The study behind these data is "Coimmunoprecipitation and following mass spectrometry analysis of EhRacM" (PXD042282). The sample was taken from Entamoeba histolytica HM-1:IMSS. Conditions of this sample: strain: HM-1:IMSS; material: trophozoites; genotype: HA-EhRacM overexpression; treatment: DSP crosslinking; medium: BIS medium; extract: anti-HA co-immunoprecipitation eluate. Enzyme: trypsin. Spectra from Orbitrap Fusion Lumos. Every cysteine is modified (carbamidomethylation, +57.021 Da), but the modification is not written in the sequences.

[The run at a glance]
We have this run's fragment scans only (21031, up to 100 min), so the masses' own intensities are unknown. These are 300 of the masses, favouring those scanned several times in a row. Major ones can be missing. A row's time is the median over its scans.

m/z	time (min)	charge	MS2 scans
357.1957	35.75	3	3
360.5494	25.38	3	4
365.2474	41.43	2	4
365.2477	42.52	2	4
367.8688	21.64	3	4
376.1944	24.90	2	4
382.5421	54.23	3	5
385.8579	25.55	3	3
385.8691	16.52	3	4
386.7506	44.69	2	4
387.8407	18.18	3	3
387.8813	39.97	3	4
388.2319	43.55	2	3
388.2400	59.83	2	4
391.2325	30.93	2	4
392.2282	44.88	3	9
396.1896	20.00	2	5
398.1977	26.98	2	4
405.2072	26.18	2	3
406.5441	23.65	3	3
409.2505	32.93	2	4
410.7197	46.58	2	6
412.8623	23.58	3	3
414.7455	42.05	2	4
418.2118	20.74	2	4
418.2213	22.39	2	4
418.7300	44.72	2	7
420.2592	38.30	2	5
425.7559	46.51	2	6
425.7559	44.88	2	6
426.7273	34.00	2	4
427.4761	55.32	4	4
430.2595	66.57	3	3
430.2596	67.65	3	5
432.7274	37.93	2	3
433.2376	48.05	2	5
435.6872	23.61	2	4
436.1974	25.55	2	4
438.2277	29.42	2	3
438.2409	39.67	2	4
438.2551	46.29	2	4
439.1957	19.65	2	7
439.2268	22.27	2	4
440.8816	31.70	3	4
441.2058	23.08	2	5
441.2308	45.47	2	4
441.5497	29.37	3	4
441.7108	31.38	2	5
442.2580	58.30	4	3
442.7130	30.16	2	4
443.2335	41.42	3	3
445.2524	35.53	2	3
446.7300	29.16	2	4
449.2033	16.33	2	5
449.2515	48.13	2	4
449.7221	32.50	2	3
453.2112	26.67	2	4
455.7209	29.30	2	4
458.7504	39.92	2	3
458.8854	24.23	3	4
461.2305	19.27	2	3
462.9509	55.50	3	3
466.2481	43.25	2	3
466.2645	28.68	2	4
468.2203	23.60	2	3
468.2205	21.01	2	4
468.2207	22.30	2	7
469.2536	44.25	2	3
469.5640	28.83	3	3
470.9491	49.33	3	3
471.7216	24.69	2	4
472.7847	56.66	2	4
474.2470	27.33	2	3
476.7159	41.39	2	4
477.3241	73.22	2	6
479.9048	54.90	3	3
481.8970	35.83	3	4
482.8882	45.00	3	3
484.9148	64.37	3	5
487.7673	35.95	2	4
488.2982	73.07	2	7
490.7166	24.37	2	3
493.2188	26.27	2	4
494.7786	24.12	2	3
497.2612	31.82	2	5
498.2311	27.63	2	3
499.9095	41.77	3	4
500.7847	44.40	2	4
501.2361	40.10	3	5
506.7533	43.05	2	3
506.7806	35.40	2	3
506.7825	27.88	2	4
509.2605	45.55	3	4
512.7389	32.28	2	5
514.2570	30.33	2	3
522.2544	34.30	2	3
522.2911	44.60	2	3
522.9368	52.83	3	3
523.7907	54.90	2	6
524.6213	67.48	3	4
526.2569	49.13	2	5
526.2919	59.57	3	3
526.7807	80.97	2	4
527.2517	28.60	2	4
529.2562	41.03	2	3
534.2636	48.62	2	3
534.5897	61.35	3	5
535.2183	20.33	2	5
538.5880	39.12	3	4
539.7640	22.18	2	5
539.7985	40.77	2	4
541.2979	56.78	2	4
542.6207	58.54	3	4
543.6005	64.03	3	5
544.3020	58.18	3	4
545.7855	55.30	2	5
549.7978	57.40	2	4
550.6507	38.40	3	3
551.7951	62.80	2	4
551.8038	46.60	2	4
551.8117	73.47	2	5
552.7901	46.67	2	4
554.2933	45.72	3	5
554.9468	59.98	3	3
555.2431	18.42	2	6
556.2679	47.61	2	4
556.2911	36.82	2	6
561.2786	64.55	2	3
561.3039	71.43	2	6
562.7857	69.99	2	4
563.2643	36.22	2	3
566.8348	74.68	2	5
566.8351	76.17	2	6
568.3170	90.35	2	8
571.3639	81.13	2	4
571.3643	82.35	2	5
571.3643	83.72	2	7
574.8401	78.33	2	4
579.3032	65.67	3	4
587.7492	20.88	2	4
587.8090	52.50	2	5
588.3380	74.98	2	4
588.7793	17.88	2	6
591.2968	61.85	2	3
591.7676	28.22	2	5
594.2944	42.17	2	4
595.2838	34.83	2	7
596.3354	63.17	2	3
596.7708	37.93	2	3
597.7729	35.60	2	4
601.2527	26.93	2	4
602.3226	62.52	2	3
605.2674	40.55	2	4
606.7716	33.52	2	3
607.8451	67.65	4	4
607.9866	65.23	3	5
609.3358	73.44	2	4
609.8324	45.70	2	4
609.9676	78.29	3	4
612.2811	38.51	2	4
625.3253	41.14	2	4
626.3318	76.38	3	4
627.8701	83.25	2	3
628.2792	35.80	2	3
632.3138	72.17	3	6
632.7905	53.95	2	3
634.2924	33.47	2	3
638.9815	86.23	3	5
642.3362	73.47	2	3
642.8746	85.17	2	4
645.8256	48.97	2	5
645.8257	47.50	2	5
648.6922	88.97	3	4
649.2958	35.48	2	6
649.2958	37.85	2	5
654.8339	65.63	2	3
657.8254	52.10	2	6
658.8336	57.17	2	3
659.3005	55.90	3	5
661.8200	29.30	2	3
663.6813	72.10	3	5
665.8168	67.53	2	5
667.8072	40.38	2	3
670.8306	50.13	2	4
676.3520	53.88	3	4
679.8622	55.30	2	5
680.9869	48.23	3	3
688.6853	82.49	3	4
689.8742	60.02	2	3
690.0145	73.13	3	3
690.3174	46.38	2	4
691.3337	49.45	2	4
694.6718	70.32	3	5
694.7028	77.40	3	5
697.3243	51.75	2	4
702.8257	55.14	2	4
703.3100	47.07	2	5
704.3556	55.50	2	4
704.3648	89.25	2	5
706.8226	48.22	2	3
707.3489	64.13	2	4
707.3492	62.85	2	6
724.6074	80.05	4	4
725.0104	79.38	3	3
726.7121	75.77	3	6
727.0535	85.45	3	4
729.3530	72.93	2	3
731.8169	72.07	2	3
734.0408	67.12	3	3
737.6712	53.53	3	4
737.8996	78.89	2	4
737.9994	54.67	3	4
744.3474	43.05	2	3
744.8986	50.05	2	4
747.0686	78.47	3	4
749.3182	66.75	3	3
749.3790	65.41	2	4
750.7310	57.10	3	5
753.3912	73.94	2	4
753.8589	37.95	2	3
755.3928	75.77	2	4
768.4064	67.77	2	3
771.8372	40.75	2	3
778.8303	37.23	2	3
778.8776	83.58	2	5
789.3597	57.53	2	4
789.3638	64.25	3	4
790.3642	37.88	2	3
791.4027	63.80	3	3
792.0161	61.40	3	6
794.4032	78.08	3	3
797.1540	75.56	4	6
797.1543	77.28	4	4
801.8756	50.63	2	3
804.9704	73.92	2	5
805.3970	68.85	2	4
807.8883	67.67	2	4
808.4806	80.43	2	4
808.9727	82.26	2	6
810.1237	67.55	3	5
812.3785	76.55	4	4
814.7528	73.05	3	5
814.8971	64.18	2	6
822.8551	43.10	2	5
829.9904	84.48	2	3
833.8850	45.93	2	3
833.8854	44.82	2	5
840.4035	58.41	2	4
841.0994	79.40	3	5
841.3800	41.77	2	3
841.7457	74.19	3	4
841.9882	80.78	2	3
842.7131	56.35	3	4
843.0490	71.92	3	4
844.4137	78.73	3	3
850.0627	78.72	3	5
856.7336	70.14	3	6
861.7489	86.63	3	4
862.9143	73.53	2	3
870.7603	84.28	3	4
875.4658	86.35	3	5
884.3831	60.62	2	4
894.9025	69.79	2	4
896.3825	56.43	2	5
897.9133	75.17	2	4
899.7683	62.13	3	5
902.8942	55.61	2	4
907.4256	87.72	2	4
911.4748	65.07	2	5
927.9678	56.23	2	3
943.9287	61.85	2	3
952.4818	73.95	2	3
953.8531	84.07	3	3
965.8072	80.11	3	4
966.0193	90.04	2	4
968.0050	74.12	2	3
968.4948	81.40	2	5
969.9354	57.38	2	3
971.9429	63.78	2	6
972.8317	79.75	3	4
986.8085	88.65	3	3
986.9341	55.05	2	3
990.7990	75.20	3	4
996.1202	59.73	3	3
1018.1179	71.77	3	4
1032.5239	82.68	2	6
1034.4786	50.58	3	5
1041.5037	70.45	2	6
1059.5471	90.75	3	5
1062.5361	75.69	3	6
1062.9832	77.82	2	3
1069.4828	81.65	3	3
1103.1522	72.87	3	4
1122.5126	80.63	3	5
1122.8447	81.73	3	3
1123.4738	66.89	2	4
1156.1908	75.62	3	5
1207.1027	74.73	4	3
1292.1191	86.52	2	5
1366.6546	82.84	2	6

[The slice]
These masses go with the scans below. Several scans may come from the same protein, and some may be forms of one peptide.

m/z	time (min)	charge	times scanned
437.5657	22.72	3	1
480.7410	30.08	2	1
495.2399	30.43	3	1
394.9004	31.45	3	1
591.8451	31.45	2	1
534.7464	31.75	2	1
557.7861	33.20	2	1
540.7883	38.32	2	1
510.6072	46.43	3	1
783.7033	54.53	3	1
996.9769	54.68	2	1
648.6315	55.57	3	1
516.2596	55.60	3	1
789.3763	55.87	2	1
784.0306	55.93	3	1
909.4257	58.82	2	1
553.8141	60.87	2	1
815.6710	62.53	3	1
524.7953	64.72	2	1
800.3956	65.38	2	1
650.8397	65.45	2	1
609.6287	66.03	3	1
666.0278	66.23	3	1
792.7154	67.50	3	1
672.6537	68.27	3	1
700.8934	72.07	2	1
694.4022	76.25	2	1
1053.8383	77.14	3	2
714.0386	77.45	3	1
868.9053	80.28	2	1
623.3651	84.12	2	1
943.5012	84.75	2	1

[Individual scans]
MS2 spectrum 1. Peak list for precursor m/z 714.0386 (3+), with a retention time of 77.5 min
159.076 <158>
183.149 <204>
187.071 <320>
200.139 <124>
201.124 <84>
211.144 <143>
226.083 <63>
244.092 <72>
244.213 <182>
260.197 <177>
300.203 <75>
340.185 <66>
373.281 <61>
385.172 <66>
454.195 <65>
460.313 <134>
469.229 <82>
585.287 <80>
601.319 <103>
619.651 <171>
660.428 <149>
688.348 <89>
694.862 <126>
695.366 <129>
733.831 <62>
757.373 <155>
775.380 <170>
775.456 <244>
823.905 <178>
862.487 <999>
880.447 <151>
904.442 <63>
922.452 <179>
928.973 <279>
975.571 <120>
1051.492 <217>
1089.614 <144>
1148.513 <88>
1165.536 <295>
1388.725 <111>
Suggested sequence: KEETLSSFENISDSLSLIK
Probability correct: 99%
From: Proteasome regulatory subunit, putative (EHI_200220, C4M7M7)
Peak labels:
  862.487 y8
  1165.536 b10
  775.456 y7
  1051.492 b9
  922.452 b8
  260.197 y2
  775.380 b7
  757.373 b7-18
  660.428 y6
  1089.614 y10
  460.313 y4
  975.571 y9
  601.319 b5
  688.348 b6
  1148.513 b10-17
  201.124 internal LS
  244.092 internal EN
  226.083 internal EN-18
  904.442 b8-18
  373.281 y3

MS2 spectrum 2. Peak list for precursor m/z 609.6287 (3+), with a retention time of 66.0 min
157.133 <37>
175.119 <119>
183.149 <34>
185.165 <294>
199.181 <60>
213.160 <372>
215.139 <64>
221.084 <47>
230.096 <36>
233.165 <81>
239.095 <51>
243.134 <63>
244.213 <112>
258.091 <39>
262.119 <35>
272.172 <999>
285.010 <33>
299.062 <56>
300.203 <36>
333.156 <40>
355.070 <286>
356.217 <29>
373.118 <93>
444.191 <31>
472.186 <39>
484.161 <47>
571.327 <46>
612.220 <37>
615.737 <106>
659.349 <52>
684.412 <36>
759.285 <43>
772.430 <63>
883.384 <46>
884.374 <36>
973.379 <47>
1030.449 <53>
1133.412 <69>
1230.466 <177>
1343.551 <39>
Suggested sequence: VLLPCDVFGAHCADPR
Probability correct: 90%
From: Type A flavoprotein, putative (EHI_064530, C4M0C2)
Peak labels:
  272.172 y2
  213.160 b2
  185.165 a2
  175.119 y1
  373.118 internal PCD
  1030.449 y9
  484.161 internal HCAD
  883.384 y8
  472.186 internal PCDV
  258.091 internal PC
  230.096 internal PC-28

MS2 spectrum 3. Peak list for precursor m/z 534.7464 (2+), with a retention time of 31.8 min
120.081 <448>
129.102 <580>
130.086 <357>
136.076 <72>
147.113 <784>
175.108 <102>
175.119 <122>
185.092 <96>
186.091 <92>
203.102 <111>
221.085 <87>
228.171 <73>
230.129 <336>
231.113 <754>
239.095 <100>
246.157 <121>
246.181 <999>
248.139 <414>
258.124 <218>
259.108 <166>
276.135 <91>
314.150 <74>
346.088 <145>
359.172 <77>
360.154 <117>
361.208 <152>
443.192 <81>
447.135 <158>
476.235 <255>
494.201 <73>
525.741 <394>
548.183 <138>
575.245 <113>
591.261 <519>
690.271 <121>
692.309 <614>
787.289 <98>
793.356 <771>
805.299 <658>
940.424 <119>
Suggested sequence: QFTTDDDVK
Probability correct: 99%
From: Gal/GalNAc lectin light subunit (EHI_148790, C4LT47)
Peak labels:
  246.181 y2
  147.113 y1
  793.356 y7
  805.299 b7-18
  692.309 y6
  129.102 y1-18
  591.261 y5
  120.081 Imm-F
  248.139 a2
  525.741 p-18^2+
  130.086 y1-17
  476.235 y4
  258.124 b2-18
  259.108 b2-17
  447.135 internal TDDD
  361.208 y3
  346.088 internal DDD
  690.271 b6-18
  940.424 y8
  360.154 b3-17
  575.245 b5-18
  203.102 internal TT
  175.108 internal TT-28
  185.092 internal TT-18
  276.135 b2
  359.172 b3-18
  228.171 y2-18

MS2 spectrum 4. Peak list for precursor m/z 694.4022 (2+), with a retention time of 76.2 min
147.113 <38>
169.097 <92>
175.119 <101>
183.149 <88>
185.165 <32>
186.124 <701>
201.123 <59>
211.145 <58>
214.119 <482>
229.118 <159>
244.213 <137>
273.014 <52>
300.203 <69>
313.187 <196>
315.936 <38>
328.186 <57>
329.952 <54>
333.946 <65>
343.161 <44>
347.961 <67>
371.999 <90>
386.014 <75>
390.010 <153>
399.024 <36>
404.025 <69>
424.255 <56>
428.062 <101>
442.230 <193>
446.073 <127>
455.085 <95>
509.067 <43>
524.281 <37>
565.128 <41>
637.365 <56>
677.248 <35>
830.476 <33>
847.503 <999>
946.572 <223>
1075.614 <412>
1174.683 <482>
Suggested sequence: NVVEVPIIFTTR
Probability correct: 99%
From: Dolichol-phosphate mannosyltransferase subunit 1 (EHI_054260, C4M6U0)
Peak labels:
  847.503 y7
  186.124 a2
  214.119 b2
  1174.683 y10
  1075.614 y9
  946.572 y8
  313.187 b3
  442.230 b4
  229.118 internal VE
  175.119 y1
  183.149 internal PI-28
  201.123 internal VE-28
  211.145 internal PI
  328.186 internal VVE
  424.255 y7^2+
  637.365 y5
  524.281 y4
  830.476 y7-17

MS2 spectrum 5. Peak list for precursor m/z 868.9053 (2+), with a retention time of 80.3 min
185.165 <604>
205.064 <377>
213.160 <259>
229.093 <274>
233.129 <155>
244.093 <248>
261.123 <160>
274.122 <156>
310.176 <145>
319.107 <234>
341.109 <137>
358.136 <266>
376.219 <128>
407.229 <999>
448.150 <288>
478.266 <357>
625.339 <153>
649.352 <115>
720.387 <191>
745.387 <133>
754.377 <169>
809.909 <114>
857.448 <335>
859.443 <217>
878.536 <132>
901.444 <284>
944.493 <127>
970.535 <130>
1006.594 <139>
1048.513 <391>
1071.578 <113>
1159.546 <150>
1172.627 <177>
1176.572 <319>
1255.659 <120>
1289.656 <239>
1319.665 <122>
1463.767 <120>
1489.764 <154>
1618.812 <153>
Suggested sequence: M(ox)GNELQFFEFAPYK
Probability correct: 99%
From: Gal/GalNAc lectin light subunit (EHI_148790, C4LT47)
Peak labels:
  407.229 y3
  1048.513 y8
  205.064 b2
  478.266 y4
  1176.572 y9
  448.150 b4
  901.444 y7
  244.093 internal NE
  1289.656 y10
  319.107 b3
  754.377 y6
  261.123 internal PY
  233.129 internal PY-28
  625.339 y5
  1159.546 y9-17
  310.176 y2
Probably co-isolated: VINNEFGIVEGLM(ox)TTIHATTATQK [z=3] - b2 213.160, y3 376.219, y6 649.352, y7 720.387, y8 857.448, y9 970.535, y10 1071.578, y11 1172.627, y12 1319.665, y14 1489.764, y15 1618.812

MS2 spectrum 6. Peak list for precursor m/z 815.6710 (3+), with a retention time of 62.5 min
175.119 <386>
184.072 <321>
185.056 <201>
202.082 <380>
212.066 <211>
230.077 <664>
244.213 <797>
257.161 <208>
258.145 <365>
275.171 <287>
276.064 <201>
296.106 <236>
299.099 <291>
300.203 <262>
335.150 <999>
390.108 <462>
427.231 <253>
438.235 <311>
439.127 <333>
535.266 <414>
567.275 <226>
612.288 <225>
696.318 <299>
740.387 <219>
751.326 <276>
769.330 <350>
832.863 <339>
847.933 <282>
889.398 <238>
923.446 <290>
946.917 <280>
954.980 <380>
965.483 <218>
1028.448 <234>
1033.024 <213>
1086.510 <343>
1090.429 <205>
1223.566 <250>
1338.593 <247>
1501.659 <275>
Suggested sequence: NDCYDLYYDHYNIEEYQK
Probability correct: 99%
From: proteasome endopeptidase complex (EHI_011870, C4LTI2)
Peak labels:
  230.077 b2
  390.108 b3
  202.082 a2
  258.145 y2-17
  1086.510 y8
  832.863 y12^2+
  439.127 internal DCY
  438.235 y3
  696.318 y5
  923.446 y7
  275.171 y2
  946.917 y14^2+
  751.326 y11^2+
  1501.659 y11
  1223.566 y9
  1338.593 y10
  889.398 y13^2+
  1028.448 y15^2+
  567.275 y4
  612.288 y9^2+
  212.066 b2-18
  257.161 y2-18
  276.064 internal DC

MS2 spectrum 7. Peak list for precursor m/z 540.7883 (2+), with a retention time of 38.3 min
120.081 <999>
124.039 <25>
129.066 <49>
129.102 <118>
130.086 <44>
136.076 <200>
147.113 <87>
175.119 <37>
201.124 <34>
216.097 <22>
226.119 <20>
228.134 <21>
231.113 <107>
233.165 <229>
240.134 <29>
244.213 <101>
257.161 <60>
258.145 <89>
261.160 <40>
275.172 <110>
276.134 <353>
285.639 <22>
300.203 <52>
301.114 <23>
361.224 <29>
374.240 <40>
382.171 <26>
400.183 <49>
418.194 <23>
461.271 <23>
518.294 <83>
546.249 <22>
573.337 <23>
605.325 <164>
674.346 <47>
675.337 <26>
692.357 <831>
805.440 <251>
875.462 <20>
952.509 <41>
Suggested sequence: GAFISSGSVQK
Probability correct: 99%
From: proteasome endopeptidase complex (EHI_011870, C4LTI2)
Peak labels:
  120.081 Imm-F
  692.357 y7
  276.134 b3
  805.440 y8
  233.165 internal FI-28
  605.325 y6
  129.102 y1-18
  275.172 y2
  258.145 y2-17
  147.113 y1
  518.294 y5
  257.161 y2-18
  129.066 b2
  674.346 y7-18
  130.086 y1-17
  952.509 y9
  261.160 internal FI
  374.240 y3
  201.124 internal IS
  675.337 y7-17
  461.271 y4
  228.134 internal VQ

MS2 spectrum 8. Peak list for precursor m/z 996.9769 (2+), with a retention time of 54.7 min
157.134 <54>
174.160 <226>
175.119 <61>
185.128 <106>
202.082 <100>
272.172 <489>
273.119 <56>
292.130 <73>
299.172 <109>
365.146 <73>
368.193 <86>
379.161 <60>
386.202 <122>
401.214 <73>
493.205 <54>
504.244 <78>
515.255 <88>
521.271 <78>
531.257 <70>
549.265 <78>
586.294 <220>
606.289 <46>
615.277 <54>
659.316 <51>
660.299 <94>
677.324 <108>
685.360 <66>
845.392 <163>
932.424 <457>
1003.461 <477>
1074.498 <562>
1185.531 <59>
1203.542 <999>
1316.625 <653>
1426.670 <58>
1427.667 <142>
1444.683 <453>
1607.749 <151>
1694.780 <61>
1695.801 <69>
Suggested sequence: LANSYQIEAASCVANEPR
Probability correct: 99%
From: Gal/GalNAc lectin light subunit (EHI_148790, C4LT47)
Peak labels:
  1203.542 y11
  1316.625 y12
  1074.498 y10
  272.172 y2
  1003.461 y9
  932.424 y8
  1444.683 y13
  586.294 y5
  845.392 y7
  1607.749 y14
  1427.667 y13-17
  386.202 b4
  299.172 b3
  677.324 b6
  185.128 b2
  202.082 internal NS
  660.299 b6-17
  515.255 y4
  368.193 b4-18
  549.265 b5
  521.271 a5
  292.130 internal YQ
  365.146 internal NSY
  401.214 y3
  531.257 b5-18
  685.360 y6
  1694.780 y15
  175.119 y1
  379.161 internal SYQ
  1185.531 y11-18
  1426.670 y13-18
  273.119 internal ANS
  157.134 a2
  493.205 internal NSYQ
  659.316 b6-18

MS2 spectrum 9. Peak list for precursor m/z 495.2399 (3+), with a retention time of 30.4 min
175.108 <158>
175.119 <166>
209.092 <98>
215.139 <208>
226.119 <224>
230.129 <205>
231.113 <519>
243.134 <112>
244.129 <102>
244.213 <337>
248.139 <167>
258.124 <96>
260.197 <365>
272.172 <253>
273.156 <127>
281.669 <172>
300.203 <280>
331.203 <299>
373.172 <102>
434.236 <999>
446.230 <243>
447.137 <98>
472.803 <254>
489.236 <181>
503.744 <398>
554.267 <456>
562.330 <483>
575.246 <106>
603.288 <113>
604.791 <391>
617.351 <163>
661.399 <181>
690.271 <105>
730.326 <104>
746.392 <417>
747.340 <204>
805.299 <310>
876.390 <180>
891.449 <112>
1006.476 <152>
Compared with scan 3, this peptide measures about 415.22 Da heavier. Shifted by that mass: that scan's y1 to 562.330 (y5 here), y2 to 661.399 (y6 here), y4 to 891.449 (y8 here), y5 to 1006.476 (y9 here).
Suggested sequence: QFTTDDDVKGTTR
Probability correct: 99%
From: Gal/GalNAc lectin light subunit (EHI_148790, C4LT47)
Peak labels:
  434.236 y4
  562.330 y5
  554.267 y10^2+
  503.744 y9^2+
  604.791 y11^2+
  805.299 b7-18
  331.203 y6^2+
  446.230 y8^2+
  661.399 y6
  489.236 p-18^3+
  281.669 y5^2+
  248.139 a2
  175.119 y1
  1006.476 y9
  273.156 y5-17^2+
  891.449 y8
  575.246 b5-18
  690.271 b6-18
  447.137 internal TDDD
  258.124 b2-18

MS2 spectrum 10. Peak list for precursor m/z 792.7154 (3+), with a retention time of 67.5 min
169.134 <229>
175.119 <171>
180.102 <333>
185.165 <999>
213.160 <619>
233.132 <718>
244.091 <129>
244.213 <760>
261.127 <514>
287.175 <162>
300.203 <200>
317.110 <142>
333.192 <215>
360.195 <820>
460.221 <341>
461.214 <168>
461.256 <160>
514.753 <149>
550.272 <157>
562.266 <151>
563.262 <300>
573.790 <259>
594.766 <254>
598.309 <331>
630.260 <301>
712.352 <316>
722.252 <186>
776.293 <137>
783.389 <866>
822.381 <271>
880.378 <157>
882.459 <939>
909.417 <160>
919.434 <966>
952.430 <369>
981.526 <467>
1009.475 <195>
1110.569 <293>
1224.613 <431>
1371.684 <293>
Suggested sequence: VLM(ox)ISNDSEFNEVVANHQWK
Probability correct: 99%
From: Proteasome regulatory subunit, putative (EHI_200220, C4M7M7)
Peak labels:
  185.165 a2
  882.459 y7
  783.389 y6
  360.195 b3
  233.132 internal LM(ox)-28
  213.160 b2
  261.127 internal LM(ox)
  981.526 y8
  1224.613 y10
  952.430 y16^2+
  598.309 y4
  712.352 y5
  1110.569 y9
  1371.684 y11
  333.192 y2
  317.110 internal SND
  244.091 internal NE

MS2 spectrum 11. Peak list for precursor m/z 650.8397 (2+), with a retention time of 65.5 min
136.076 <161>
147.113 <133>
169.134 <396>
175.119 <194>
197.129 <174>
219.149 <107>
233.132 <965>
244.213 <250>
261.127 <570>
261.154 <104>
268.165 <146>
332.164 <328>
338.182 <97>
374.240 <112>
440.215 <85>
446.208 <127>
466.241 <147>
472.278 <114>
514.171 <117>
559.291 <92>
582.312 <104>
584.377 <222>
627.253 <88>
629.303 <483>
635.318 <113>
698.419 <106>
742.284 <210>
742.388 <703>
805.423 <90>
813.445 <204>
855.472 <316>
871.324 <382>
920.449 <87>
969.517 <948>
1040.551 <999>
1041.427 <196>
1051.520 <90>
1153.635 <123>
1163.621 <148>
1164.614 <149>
Suggested sequence: M(ox)LANILYQYR
Probability correct: 99%
From: proteasome endopeptidase complex (EHI_011870, C4LTI2)
Peak labels:
  1040.551 y8
  233.132 a2
  969.517 y7
  742.388 y5
  261.127 b2
  629.303 y4
  332.164 b3
  855.472 y6
  175.119 y1
  197.129 b2-64
  136.076 Imm-Y
  466.241 y3
  268.165 b3-64
  446.208 b4
  1153.635 y9
  338.182 y2
  559.291 b5

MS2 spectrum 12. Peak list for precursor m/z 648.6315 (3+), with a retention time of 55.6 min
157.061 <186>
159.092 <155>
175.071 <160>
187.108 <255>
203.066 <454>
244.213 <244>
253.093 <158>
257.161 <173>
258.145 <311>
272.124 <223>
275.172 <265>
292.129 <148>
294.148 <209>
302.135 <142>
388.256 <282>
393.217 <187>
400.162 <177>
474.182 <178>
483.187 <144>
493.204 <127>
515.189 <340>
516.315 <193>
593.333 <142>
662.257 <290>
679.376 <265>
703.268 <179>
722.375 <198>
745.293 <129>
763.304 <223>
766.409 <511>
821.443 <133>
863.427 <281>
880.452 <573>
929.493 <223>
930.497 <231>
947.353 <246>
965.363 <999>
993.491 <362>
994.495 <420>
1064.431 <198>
Suggested sequence: FDHDFTSDVNSYQIQK
Probability correct: 99%
From: Gal/GalNAc lectin light subunit (EHI_148790, C4LT47)
Peak labels:
  965.363 b8
  880.452 y7
  766.409 y6
  515.189 b4
  258.145 y2-17
  662.257 b5
  388.256 y3
  863.427 y7-17
  275.172 y2
  679.376 y5
  947.353 b8-18
  763.304 b6
  1064.431 b9
  516.315 y4
  474.182 b8-18^2+
  400.162 b3
  257.161 y2-18
  253.093 internal DH
  292.129 internal YQ
  483.187 b8^2+
  745.293 b6-18
  493.204 internal NSYQ
Probably co-isolated: SDVGDVESIVM(ox)K [z=2] - b2 203.066, y2 294.148, b3 302.135, y3 393.217, y5 593.333, y6 722.375, y7 821.443, y9 993.491

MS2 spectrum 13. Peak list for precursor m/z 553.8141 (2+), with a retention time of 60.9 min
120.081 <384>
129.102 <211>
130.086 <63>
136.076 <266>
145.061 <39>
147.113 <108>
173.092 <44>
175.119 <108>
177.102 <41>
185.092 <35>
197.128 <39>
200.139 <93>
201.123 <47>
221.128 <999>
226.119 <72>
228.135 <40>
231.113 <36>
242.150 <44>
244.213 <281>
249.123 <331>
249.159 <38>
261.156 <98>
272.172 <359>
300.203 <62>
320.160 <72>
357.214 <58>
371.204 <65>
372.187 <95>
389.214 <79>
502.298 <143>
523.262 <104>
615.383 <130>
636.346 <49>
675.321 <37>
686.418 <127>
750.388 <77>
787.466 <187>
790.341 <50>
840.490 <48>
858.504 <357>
Suggested sequence: TFATALLQNK
Probability correct: 99%
From: Type A flavoprotein, putative (EHI_064530, C4M0C2)
Peak labels:
  221.128 a2
  120.081 Imm-F
  858.504 y8
  249.123 b2
  129.102 y1-18
  787.466 y7
  502.298 y4
  615.383 y5
  686.418 y6
  147.113 y1
  261.156 y2
  372.187 y3-17
  389.214 y3
  320.160 b3
  371.204 y3-18
  130.086 y1-17
  357.214 internal ATAL
  840.490 y8-18
  173.092 internal AT
  242.150 internal LQ
  231.113 b2-18

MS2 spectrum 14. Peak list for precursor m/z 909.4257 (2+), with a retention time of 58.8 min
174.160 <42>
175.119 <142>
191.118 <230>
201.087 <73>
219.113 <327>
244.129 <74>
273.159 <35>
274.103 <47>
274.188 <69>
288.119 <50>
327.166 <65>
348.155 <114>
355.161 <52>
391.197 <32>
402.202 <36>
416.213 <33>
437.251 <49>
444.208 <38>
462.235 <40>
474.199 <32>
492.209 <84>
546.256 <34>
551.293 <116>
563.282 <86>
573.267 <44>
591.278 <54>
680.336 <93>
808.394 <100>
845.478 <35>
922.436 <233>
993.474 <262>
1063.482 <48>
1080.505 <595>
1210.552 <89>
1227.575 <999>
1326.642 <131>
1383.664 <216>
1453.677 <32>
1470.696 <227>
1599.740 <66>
Suggested sequence: FAESGVFSANQENYVR
Probability correct: 99%
From: Gal/GalNAc lectin light subunit (EHI_148790, C4LT47)
Peak labels:
  1227.575 y10
  1080.505 y9
  219.113 b2
  993.474 y8
  922.436 y7
  191.118 a2
  1470.696 y13
  1383.664 y12
  175.119 y1
  1326.642 y11
  551.293 y4
  348.155 b3
  808.394 y6
  680.336 y5
  1210.552 y10-17
  563.282 a6
  492.209 b5
  244.129 internal SGV
  201.087 internal AE
  274.188 y2
  1599.740 y14
  591.278 b6
  288.119 internal AES
  437.251 y3
  1063.482 y9-17
  274.103 internal ESG
  573.267 b6-18
  474.199 b5-18
  391.197 internal SGVF
  1453.677 y13-17

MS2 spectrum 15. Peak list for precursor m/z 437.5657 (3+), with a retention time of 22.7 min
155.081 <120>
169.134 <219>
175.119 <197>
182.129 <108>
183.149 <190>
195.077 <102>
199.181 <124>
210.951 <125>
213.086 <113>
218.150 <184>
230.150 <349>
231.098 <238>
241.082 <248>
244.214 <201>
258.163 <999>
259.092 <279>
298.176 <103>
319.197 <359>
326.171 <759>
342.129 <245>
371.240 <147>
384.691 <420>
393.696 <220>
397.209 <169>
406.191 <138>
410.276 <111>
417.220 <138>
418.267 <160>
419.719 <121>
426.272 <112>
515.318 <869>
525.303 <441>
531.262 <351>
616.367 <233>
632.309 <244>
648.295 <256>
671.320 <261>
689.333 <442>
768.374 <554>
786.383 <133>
Suggested sequence: KAPLDPGTNNQR
Probability correct: 99%
From: Gal/GalNAc lectin light subunit (EHI_148790, C4LT47)
Peak labels:
  326.171 internal PLD
  768.374 y7-18
  689.333 y6
  525.303 b5
  384.691 y7-18^2+
  531.262 y4
  671.320 y6-18
  632.309 y5
  393.696 y7^2+
  175.119 y1
  397.209 internal APLD
  417.220 y3
  786.383 y7
  410.276 b4
  182.129 b2-18

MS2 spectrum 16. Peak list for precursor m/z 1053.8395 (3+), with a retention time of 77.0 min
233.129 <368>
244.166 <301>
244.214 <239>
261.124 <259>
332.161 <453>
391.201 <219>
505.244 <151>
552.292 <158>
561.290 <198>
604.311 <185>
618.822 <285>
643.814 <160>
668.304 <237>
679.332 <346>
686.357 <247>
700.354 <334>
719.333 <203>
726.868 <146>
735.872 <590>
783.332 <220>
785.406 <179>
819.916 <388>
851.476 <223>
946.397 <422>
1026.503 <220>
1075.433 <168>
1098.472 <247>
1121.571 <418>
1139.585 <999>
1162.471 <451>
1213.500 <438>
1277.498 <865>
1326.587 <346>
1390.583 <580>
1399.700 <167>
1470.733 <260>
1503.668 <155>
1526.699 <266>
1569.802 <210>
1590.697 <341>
Suggested sequence: IPGHLFSVGSGSPYAVSLIDSEYDYNM(ox)PK
Probability correct: 98%
From: proteasome endopeptidase complex (EHI_011870, C4LTI2)
Peak labels:
  1139.585 b12
  1277.498 y10
  735.872 b15^2+
  1390.583 y11
  332.161 internal PYA
  1162.471 y9
  1213.500 y10-64
  946.397 y7
  1121.571 b12-18
  819.916 b17-18^2+
  233.129 internal PY-28
  1326.587 y11-64
  1590.697 y13
  700.354 b14^2+
  244.166 y2
  618.822 b13^2+
  1526.699 y13-64
  1470.733 b15
  261.124 internal PY
  1098.472 y9-64
  668.304 y5
  851.476 b8
  783.332 y6
  391.201 y3
  1569.802 b16
  719.333 y6-64
  561.290 b12-18^2+
  604.311 y5-64
  785.406 b16^2+
  1075.433 y8
  1399.700 b14
  552.292 internal PGHLF
  1503.668 y12
  505.244 y4
  726.868 b15-18^2+

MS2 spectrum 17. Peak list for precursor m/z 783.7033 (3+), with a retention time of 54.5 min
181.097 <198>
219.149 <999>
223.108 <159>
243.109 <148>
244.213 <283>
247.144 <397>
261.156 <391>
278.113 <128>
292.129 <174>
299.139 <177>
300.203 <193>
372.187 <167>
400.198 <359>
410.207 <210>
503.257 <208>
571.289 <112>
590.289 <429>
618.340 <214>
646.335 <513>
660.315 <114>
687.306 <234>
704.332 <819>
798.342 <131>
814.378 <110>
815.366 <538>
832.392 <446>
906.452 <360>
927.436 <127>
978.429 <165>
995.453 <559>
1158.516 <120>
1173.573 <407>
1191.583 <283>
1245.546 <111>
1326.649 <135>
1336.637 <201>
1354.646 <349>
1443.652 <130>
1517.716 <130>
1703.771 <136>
Suggested sequence: FVYVHPYPTSYYQNSNQNK
Probability correct: 99%
From: Gal/GalNAc lectin light subunit (EHI_148790, C4LT47)
Peak labels:
  219.149 a2
  704.332 y6
  995.453 y8
  815.366 y7-17
  646.335 b5
  832.392 y7
  590.289 y5
  1173.573 b10-18
  247.144 b2
  261.156 y2
  906.452 b7
  400.198 internal YVH
  1354.646 b11
  1191.583 b10
  687.306 y6-17
  618.340 a5
  410.207 b3
  503.257 y4
  1336.637 b11-18
  292.129 internal YQ
  372.187 y3-17
  978.429 y8-17
  243.109 internal QN
  1703.771 y14
  1326.649 a11
  1443.652 y12
  1517.716 b12
  1158.516 y9
  1245.546 y10
  814.378 y7-18

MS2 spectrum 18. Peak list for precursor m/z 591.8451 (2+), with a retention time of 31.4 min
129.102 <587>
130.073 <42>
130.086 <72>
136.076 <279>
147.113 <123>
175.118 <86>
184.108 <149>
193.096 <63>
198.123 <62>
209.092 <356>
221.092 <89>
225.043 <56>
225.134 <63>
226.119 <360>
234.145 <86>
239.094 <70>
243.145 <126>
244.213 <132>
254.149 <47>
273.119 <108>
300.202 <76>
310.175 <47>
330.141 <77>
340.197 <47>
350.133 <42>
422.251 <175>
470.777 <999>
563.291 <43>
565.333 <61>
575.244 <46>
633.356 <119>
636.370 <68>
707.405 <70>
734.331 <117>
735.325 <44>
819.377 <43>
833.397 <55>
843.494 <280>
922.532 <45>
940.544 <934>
Suggested sequence: NKPPISVAAASK
Probability correct: 90%
From: proteasome endopeptidase complex (EHI_011870, C4LTI2)
Peak labels:
  470.777 y10^2+
  940.544 y10
  129.102 y1-18
  226.119 b2-17
  843.494 y9
  422.251 y9^2+
  243.145 b2
  147.113 y1
  633.356 y7
  234.145 y2
  130.086 y1-17
  225.134 b2-18
  565.333 internal PPISVA
  340.197 b3
  922.532 y10-18

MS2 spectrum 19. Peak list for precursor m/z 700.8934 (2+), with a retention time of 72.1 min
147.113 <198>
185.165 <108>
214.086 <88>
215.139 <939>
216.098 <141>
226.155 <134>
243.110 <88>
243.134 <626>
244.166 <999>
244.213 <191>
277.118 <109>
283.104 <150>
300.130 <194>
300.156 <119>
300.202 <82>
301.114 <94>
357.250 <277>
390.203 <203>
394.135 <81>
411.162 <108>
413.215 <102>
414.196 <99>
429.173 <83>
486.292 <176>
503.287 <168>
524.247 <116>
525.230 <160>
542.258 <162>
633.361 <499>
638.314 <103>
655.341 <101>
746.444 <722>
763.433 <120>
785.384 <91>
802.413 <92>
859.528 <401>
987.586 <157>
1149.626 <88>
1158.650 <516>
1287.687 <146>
Suggested sequence: IEGNQIIFELPK
Probability correct: 99%
From: Proteasome regulatory subunit, putative (EHI_200220, C4M7M7)
Peak labels:
  244.166 y2
  215.139 a2
  746.444 y6
  243.134 b2
  1158.650 y10
  633.361 y5
  859.528 y7
  357.250 y3
  390.203 internal IFE
  147.113 y1
  300.130 internal GNQ
  486.292 y4
  503.287 internal IIFE
  542.258 b5
  525.230 b5-17
  987.586 y8
  283.104 internal EGN-18
  1287.687 y11
  226.155 y2-18
  300.156 b3
  524.247 b5-18
  277.118 internal FE
  638.314 b6-17
  413.215 internal GNQI
  655.341 b6
  414.196 b4
  301.114 internal EGN
  243.110 internal NQ
  429.173 internal EGNQ

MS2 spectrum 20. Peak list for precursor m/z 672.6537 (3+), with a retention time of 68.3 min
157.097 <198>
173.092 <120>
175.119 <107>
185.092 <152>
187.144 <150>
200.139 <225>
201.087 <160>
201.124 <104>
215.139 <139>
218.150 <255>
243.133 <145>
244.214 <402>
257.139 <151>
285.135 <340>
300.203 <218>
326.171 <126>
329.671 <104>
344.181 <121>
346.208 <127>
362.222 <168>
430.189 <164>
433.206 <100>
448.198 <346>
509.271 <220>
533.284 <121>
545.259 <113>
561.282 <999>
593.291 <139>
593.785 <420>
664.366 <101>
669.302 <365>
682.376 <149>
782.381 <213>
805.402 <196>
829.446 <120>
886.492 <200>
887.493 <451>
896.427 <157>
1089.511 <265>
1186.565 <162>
Suggested sequence: HFYLPFSNNNLCYQAK
Probability correct: 99%
From: Gal/GalNAc lectin light subunit (EHI_148790, C4LT47)
Peak labels:
  561.282 b4
  669.302 y5
  448.198 b3
  285.135 b2
  218.150 y2
  200.139 y2-18
  509.271 y4
  782.381 y6
  805.402 b6
  430.189 b3-18
  896.427 y7
  257.139 a2
  346.208 y3
  533.284 a4
  201.124 y2-17
  329.671 b5^2+

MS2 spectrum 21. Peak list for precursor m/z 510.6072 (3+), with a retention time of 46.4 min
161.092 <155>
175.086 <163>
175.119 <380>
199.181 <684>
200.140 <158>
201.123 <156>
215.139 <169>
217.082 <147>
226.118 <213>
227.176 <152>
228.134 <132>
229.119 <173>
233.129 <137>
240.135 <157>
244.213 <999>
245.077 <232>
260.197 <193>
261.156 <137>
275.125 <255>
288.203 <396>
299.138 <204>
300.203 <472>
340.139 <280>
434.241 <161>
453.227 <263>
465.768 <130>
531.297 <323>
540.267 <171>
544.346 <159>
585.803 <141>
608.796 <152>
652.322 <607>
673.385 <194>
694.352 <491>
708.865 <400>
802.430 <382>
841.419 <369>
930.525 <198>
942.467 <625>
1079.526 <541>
Suggested sequence: ILDEEKEEGINIK
Probability correct: 99%
From: Transporter, major facilitator family (EHI_156230, C4M4C3)
Peak labels:
  199.181 a2
  652.322 y11^2+
  708.865 y12^2+
  802.430 y7
  930.525 y8
  673.385 y6
  260.197 y2
  544.346 y5
  227.176 b2
  585.803 y10-18^2+
  465.768 y8^2+

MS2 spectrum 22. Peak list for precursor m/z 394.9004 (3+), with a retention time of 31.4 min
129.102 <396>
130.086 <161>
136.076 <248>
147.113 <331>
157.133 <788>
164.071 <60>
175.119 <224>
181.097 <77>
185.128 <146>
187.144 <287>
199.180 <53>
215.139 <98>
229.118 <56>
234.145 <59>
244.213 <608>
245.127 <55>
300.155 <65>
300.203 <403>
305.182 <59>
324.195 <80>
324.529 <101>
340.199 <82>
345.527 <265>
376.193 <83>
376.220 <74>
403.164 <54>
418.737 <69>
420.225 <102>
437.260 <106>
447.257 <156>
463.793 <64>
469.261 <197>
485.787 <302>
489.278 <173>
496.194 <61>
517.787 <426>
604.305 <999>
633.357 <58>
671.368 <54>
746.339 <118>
The same neutral mass as scan 18, in a different charge state and at about the same time. Recurring here: that scan's b3, y1, y2 and y7.
Suggested sequence: NKPPISVAAASK
Probability correct: 90%
From: proteasome endopeptidase complex (EHI_011870, C4LTI2)
Peak labels:
  129.102 y1-18
  147.113 y1
  130.086 y1-17
  447.257 y5
  420.225 b4-17
  340.199 b3
  376.220 y4
  234.145 y2
  305.182 y3
  633.357 y7

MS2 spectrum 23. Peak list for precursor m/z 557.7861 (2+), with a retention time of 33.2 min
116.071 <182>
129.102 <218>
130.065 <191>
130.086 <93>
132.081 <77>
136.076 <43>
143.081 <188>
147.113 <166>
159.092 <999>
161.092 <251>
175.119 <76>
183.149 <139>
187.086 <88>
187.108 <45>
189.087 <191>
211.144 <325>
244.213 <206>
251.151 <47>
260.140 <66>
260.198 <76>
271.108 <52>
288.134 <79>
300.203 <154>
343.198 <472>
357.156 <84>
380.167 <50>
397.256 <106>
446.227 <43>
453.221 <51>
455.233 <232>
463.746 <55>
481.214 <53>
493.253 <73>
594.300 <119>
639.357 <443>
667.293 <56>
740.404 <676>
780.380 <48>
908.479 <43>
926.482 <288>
Suggested sequence: STWTGNAHLK
Probability correct: 99%
From: Gal/GalNAc lectin light subunit (EHI_148790, C4LT47)
Peak labels:
  159.092 Imm-W
  740.404 y7
  639.357 y6
  926.482 y8
  161.092 a2
  455.233 y8-17^2+
  129.102 y1-18
  189.087 b2
  147.113 y1
  397.256 y3
  130.086 y1-17
  357.156 b3-18
  288.134 internal TW
  260.198 y2
  260.140 internal TW-28
  463.746 y8^2+
  380.167 internal GNAH
  251.151 internal HL
  908.479 y8-18

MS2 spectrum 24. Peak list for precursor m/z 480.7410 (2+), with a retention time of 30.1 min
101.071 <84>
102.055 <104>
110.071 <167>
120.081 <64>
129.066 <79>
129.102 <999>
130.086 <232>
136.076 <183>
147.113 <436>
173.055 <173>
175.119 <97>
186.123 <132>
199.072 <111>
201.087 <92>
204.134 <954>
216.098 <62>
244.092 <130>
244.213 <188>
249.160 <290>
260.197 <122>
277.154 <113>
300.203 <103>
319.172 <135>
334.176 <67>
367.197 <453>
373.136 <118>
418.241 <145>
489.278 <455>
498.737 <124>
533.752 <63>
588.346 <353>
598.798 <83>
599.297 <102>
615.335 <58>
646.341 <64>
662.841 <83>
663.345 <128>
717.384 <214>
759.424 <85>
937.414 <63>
Suggested sequence: N(deam)GAEVAVGSR
Probability correct: 98%
From: Dolichol-phosphate mannosyltransferase subunit 1 (EHI_054260, C4M6U0)
Peak labels:
  489.278 y5
  588.346 y6
  717.384 y7
  173.055 b2
  418.241 y4
  319.172 y3
  244.092 b3
  373.136 b4
  102.055 Imm-E
  175.119 y1
  216.098 a3

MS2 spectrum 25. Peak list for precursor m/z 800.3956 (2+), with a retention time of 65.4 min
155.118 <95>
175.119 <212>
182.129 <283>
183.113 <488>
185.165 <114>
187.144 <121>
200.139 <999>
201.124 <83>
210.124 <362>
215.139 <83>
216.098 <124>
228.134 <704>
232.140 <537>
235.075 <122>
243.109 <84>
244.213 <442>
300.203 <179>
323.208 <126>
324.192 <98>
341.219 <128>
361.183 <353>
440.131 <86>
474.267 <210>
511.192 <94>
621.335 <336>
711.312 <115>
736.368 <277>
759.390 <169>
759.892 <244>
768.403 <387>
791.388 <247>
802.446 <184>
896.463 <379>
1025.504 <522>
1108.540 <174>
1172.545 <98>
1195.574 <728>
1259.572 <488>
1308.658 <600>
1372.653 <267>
Suggested sequence: QVISM(ox)EQFFIEGR
Probability correct: 99%
From: Proteasome regulatory subunit, putative (EHI_200220, C4M7M7)
Peak labels:
  200.139 a2
  1195.574 y10-64
  228.134 b2
  1308.658 y11-64
  232.140 y2
  1025.504 y8
  183.113 internal IS-18
  1259.572 y10
  768.403 y6
  896.463 y7
  210.124 b2-18
  361.183 y3
  621.335 y5
  736.368 y12^2+
  1372.653 y11
  791.388 p-18^2+
  175.119 y1
  474.267 y4
  1108.540 y9-64
  341.219 b3
  323.208 b3-18
  235.075 internal SM(ox)
  1172.545 y9
  324.192 b3-17
  201.124 internal IS

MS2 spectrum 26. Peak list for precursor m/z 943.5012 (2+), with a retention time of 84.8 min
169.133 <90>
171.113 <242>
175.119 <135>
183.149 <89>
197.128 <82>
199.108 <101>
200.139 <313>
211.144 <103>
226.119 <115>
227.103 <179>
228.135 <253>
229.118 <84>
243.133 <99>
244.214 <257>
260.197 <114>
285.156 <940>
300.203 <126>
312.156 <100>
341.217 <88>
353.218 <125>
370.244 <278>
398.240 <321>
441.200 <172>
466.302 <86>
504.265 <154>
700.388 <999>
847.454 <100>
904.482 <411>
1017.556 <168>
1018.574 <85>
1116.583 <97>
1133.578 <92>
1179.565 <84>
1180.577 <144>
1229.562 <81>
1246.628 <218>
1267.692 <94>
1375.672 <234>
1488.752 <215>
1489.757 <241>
Suggested sequence: GINILENDIGFPVDELK
Probability correct: 99%
From: Type A flavoprotein, putative (EHI_064530, C4M0C2)
Peak labels:
  700.388 y6
  285.156 b3
  904.482 y8
  398.240 b4
  200.139 internal IN-28
  370.244 a4
  228.135 internal IN
  171.113 b2
  1489.757 y13 isotope
  1375.672 y12
  1246.628 y11
  1488.752 y13
  441.200 internal PVDE
  1017.556 y9
  504.265 y4
  260.197 y2
  312.156 internal PVD
  847.454 y7
  243.133 internal LE
  169.133 internal PV-28
  341.217 internal INI
  229.118 internal DI
  197.128 internal PV

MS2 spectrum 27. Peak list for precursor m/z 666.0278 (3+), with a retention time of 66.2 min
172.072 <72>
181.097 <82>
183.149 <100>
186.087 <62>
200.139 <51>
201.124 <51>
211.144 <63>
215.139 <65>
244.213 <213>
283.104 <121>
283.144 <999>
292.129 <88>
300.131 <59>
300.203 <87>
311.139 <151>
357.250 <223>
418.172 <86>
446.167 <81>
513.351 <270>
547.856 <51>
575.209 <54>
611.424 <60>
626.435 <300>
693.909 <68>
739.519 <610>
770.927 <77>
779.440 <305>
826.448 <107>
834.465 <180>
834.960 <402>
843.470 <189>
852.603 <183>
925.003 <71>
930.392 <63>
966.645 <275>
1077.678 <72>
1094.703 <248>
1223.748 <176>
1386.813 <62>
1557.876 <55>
Suggested sequence: FYQGNYEQNILLRPLK
Probability correct: 99%
From: Gal/GalNAc lectin light subunit (EHI_148790, C4LT47)
Peak labels:
  283.144 a2
  739.519 y6
  834.960 y14-17^2+
  779.440 y13^2+
  626.435 y5
  966.645 y8
  513.351 y4
  1094.703 y9
  357.250 y3
  843.470 y14^2+
  852.603 y7
  834.465 y14-18^2+
  1223.748 y10
  311.139 b2
  183.149 internal PL-28
  292.129 internal YQ
  770.927 y13-17^2+
  172.072 internal GN
  1077.678 y9-17
  925.003 y15^2+
  693.909 y11^2+
  211.144 internal PL
  186.087 internal QG
  1386.813 y11
  300.131 internal QGN
  1557.876 y13
  547.856 y9^2+

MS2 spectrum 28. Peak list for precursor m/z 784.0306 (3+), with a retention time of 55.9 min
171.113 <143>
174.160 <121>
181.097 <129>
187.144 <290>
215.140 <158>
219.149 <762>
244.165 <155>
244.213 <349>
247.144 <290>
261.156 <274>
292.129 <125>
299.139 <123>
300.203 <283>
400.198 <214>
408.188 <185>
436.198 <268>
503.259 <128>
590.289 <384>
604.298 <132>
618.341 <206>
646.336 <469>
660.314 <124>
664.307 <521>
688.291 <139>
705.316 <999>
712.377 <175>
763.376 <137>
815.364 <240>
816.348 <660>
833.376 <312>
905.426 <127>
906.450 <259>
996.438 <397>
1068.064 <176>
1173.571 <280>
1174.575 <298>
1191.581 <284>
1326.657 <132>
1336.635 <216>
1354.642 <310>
Compared with scan 17, this peptide measures about 0.98 Da heavier. Shared peaks include that scan's b2, b5, b7, b10, b11, y2, y4 and y5. Moved by the same mass: that scan's y6 to 705.316, y7 to 833.376, y8 to 996.438.
Suggested sequence: FVYVHPYPTSYYQN(deam)SNQNK
Probability correct: 95%
From: Gal/GalNAc lectin light subunit (EHI_148790, C4LT47)
Peak labels:
  705.316 y6
  219.149 a2
  816.348 y7-17
  646.336 b5
  996.438 y8
  590.289 y5
  833.376 y7
  1354.642 b11
  1174.575 b10-18 isotope
  247.144 b2
  1191.581 b10
  1173.571 b10-18
  261.156 y2
  906.450 b7
  815.364 y7-18
  1336.635 b11-18
  400.198 internal YVH
  618.341 a5
  408.188 y7-18^2+
  688.291 y6-17
  1326.657 a11
  503.259 y4
  292.129 internal YQ

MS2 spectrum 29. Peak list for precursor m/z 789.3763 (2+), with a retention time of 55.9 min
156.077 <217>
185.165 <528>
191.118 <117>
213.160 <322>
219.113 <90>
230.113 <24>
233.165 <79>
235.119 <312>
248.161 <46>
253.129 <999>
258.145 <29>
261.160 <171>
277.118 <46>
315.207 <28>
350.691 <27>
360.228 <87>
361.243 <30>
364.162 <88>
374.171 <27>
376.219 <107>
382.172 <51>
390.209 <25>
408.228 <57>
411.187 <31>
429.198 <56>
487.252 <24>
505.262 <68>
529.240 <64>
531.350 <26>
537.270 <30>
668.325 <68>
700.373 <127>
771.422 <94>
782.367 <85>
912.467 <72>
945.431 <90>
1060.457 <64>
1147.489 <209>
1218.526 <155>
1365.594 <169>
Suggested sequence: VIFASDYNYETQK
Probability correct: 99%
From: Gal/GalNAc lectin light subunit (EHI_148790, C4LT47)
Peak labels:
  185.165 a2
  213.160 b2
  1147.489 y9
  261.160 internal IF
  1365.594 y11
  1218.526 y10
  191.118 internal FA-28
  376.219 y3
  945.431 y7
  219.113 internal FA
  360.228 b3
  782.367 y6
  233.165 internal IF-28
  505.262 y4
  668.325 y5
  1060.457 y8
  258.145 y2-17
  230.113 internal TQ
  487.252 y4-18

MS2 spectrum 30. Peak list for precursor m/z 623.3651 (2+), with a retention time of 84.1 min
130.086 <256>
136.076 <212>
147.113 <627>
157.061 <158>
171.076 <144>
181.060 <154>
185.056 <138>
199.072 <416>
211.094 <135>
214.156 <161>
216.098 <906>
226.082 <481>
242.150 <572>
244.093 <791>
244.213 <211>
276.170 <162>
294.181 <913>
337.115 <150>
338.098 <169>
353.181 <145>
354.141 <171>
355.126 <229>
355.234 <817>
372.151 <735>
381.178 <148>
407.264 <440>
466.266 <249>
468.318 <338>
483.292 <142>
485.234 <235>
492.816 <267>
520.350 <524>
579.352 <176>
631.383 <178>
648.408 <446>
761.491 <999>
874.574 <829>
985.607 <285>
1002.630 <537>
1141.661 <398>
Suggested sequence: NEQLLQLIFK
Probability correct: 99%
From: Calcium-binding protein 1 (CaBP1, P38505)
Peak labels:
  761.491 y6
  294.181 y2
  216.098 a2
  874.574 y7
  355.234 internal QLL
  244.093 b2
  372.151 b3
  147.113 y1
  242.150 internal QL
  1002.630 y8
  520.350 y4
  226.082 b2-18
  648.408 y5
  407.264 y3
  468.318 internal LLQL
  985.607 y8-17
  130.086 y1-17
  485.234 b4
  355.126 b3-17
  631.383 y5-17
  354.141 b3-18
  276.170 y2-18
  214.156 internal QL-28
  483.292 internal QLLQ

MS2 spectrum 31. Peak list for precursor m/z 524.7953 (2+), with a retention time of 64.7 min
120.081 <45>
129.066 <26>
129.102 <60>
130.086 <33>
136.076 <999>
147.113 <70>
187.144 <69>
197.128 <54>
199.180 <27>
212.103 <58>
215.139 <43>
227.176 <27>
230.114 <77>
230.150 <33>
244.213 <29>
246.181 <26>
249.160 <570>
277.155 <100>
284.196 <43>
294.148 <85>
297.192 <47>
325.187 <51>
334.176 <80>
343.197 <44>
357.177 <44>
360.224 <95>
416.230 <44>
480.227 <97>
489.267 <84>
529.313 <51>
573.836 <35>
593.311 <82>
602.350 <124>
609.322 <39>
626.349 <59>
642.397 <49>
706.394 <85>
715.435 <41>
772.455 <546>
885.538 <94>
Suggested sequence: GATLIIWM(ox)K
Probability correct: 99%
From: Gal/GalNAc lectin light subunit (EHI_148790, C4LT47)
Peak labels:
  480.227 y3
  294.148 y2
  706.394 y5
  593.311 y4
  230.114 b3
  147.113 y1
  129.102 y1-18
  212.103 b3-18
  529.313 y4-64
  325.187 b4-18
  642.397 y5-64
  416.230 y3-64
  343.197 b4
  230.150 y2-64
  130.086 y1-17
  129.066 b2
Probably co-isolated: YLGLLENVK [z=2] - y2 246.181, b2 277.155, b3 334.176, y3 360.224, y4 489.267, y5 602.350, y6 715.435, y7 772.455, y8 885.538

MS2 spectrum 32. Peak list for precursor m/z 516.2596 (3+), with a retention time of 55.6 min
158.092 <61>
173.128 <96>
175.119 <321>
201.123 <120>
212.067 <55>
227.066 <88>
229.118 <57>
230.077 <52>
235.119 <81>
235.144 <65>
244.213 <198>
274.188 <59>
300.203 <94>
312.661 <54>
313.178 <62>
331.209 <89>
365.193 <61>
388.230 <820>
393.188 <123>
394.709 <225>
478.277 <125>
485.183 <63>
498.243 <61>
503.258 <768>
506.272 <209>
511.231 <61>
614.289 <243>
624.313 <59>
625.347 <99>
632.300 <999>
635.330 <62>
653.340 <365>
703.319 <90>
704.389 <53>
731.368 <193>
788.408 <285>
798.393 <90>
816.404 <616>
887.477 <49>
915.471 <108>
Suggested sequence: TGPHIFYVEDGGVR
Probability correct: 99%
From: proteasome endopeptidase complex (EHI_011870, C4LTI2)
Peak labels:
  632.300 y6
  388.230 y4
  503.258 y5
  816.404 b7
  653.340 b6
  175.119 y1
  788.408 a7
  614.289 y6-18
  506.272 b5
  731.368 y7
  478.277 a5
  393.188 b4
  201.123 internal VE-28
  915.471 b8
  625.347 a6
  798.393 b7-18
  331.209 y3
  235.119 internal PH
  635.330 b6-18
  365.193 a4
  158.092 y1-17
  274.188 y2
  229.118 internal VE
  230.077 internal DGG
  887.477 a8

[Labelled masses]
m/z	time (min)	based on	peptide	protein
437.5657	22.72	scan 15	KAPLDPGTNNQR	Gal/GalNAc lectin light subunit (C4LT47)
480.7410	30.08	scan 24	N(deam)GAEVAVGSR	Dolichol-phosphate mannosyltransferase subunit 1 (C4M6U0)
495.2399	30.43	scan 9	QFTTDDDVKGTTR	Gal/GalNAc lectin light subunit (C4LT47)
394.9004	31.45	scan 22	NKPPISVAAASK	proteasome endopeptidase complex (C4LTI2)
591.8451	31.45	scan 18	NKPPISVAAASK	proteasome endopeptidase complex (C4LTI2)
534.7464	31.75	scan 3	QFTTDDDVK	Gal/GalNAc lectin light subunit (C4LT47)
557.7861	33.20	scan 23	STWTGNAHLK	Gal/GalNAc lectin light subunit (C4LT47)
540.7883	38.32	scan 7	GAFISSGSVQK	proteasome endopeptidase complex (C4LTI2)
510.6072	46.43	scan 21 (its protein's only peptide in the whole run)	ILDEEKEEGINIK	Transporter, major facilitator family (C4M4C3) (rests on one peptide)
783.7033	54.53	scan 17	FVYVHPYPTSYYQNSNQNK	Gal/GalNAc lectin light subunit (C4LT47)
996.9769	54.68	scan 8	LANSYQIEAASCVANEPR	Gal/GalNAc lectin light subunit (C4LT47)
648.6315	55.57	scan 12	FDHDFTSDVNSYQIQK	Gal/GalNAc lectin light subunit (C4LT47)
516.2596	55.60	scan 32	TGPHIFYVEDGGVR	proteasome endopeptidase complex (C4LTI2)
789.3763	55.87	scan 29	VIFASDYNYETQK	Gal/GalNAc lectin light subunit (C4LT47)
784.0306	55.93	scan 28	FVYVHPYPTSYYQN(deam)SNQNK	Gal/GalNAc lectin light subunit (C4LT47)
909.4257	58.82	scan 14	FAESGVFSANQENYVR	Gal/GalNAc lectin light subunit (C4LT47)
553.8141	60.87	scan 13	TFATALLQNK	Type A flavoprotein, putative (C4M0C2)
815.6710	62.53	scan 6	NDCYDLYYDHYNIEEYQK	proteasome endopeptidase complex (C4LTI2)
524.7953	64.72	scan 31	GATLIIWM(ox)K	Gal/GalNAc lectin light subunit (C4LT47)
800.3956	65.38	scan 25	QVISM(ox)EQFFIEGR	Proteasome regulatory subunit, putative (C4M7M7)
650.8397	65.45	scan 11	M(ox)LANILYQYR	proteasome endopeptidase complex (C4LTI2)
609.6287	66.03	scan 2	VLLPCDVFGAHCADPR	Type A flavoprotein, putative (C4M0C2)
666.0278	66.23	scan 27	FYQGNYEQNILLRPLK	Gal/GalNAc lectin light subunit (C4LT47)
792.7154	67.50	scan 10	VLM(ox)ISNDSEFNEVVANHQWK	Proteasome regulatory subunit, putative (C4M7M7)
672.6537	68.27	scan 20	HFYLPFSNNNLCYQAK	Gal/GalNAc lectin light subunit (C4LT47)
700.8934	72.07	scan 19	IEGNQIIFELPK	Proteasome regulatory subunit, putative (C4M7M7)
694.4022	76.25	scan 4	NVVEVPIIFTTR	Dolichol-phosphate mannosyltransferase subunit 1 (C4M6U0)
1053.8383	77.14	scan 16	IPGHLFSVGSGSPYAVSLIDSEYDYNM(ox)PK	proteasome endopeptidase complex (C4LTI2)
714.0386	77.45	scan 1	KEETLSSFENISDSLSLIK	Proteasome regulatory subunit, putative (C4M7M7)
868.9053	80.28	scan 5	M(ox)GNELQFFEFAPYK	Gal/GalNAc lectin light subunit (C4LT47)
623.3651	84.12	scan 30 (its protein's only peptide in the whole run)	NEQLLQLIFK	CaBP1 (rests on one peptide)
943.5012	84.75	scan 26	GINILENDIGFPVDELK	Type A flavoprotein, putative (C4M0C2)

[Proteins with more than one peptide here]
- Scans 1, 10, 19 and 25: 4 peptides of Proteasome regulatory subunit, putative (EHI_200220, C4M7M7). These scans cover residues 48-60, 110-141 and 146-164 of its 170 residues.
- Scans 2, 13 and 26: 3 peptides of Type A flavoprotein, putative (EHI_064530, C4M0C2). These scans cover residues 165-180, 215-231 and 401-410 of its 415 residues.
- Scans 3, 5, 8, 9, 12, 14, 15, 17, 20, 23, 27, 28, 29 and 31: 13 peptides of Gal/GalNAc lectin light subunit (EHI_148790, C4LT47). These scans cover residues 37-68, 77-102, 117-146, 167-206, 213-228 and 235-262 of its 270 residues.
- Scans 4 and 24: 2 peptides of Dolichol-phosphate mannosyltransferase subunit 1 (EHI_054260, C4M6U0). These scans cover residues 110-119 and 189-200 of its 353 residues.
- Scans 6, 7, 11, 16, 18, 22 and 32: 6 peptides of proteasome endopeptidase complex (EHI_011870, C4LTI2). These scans cover residues 61-71, 108-129, 145-187 and 228-245 of its 252 residues.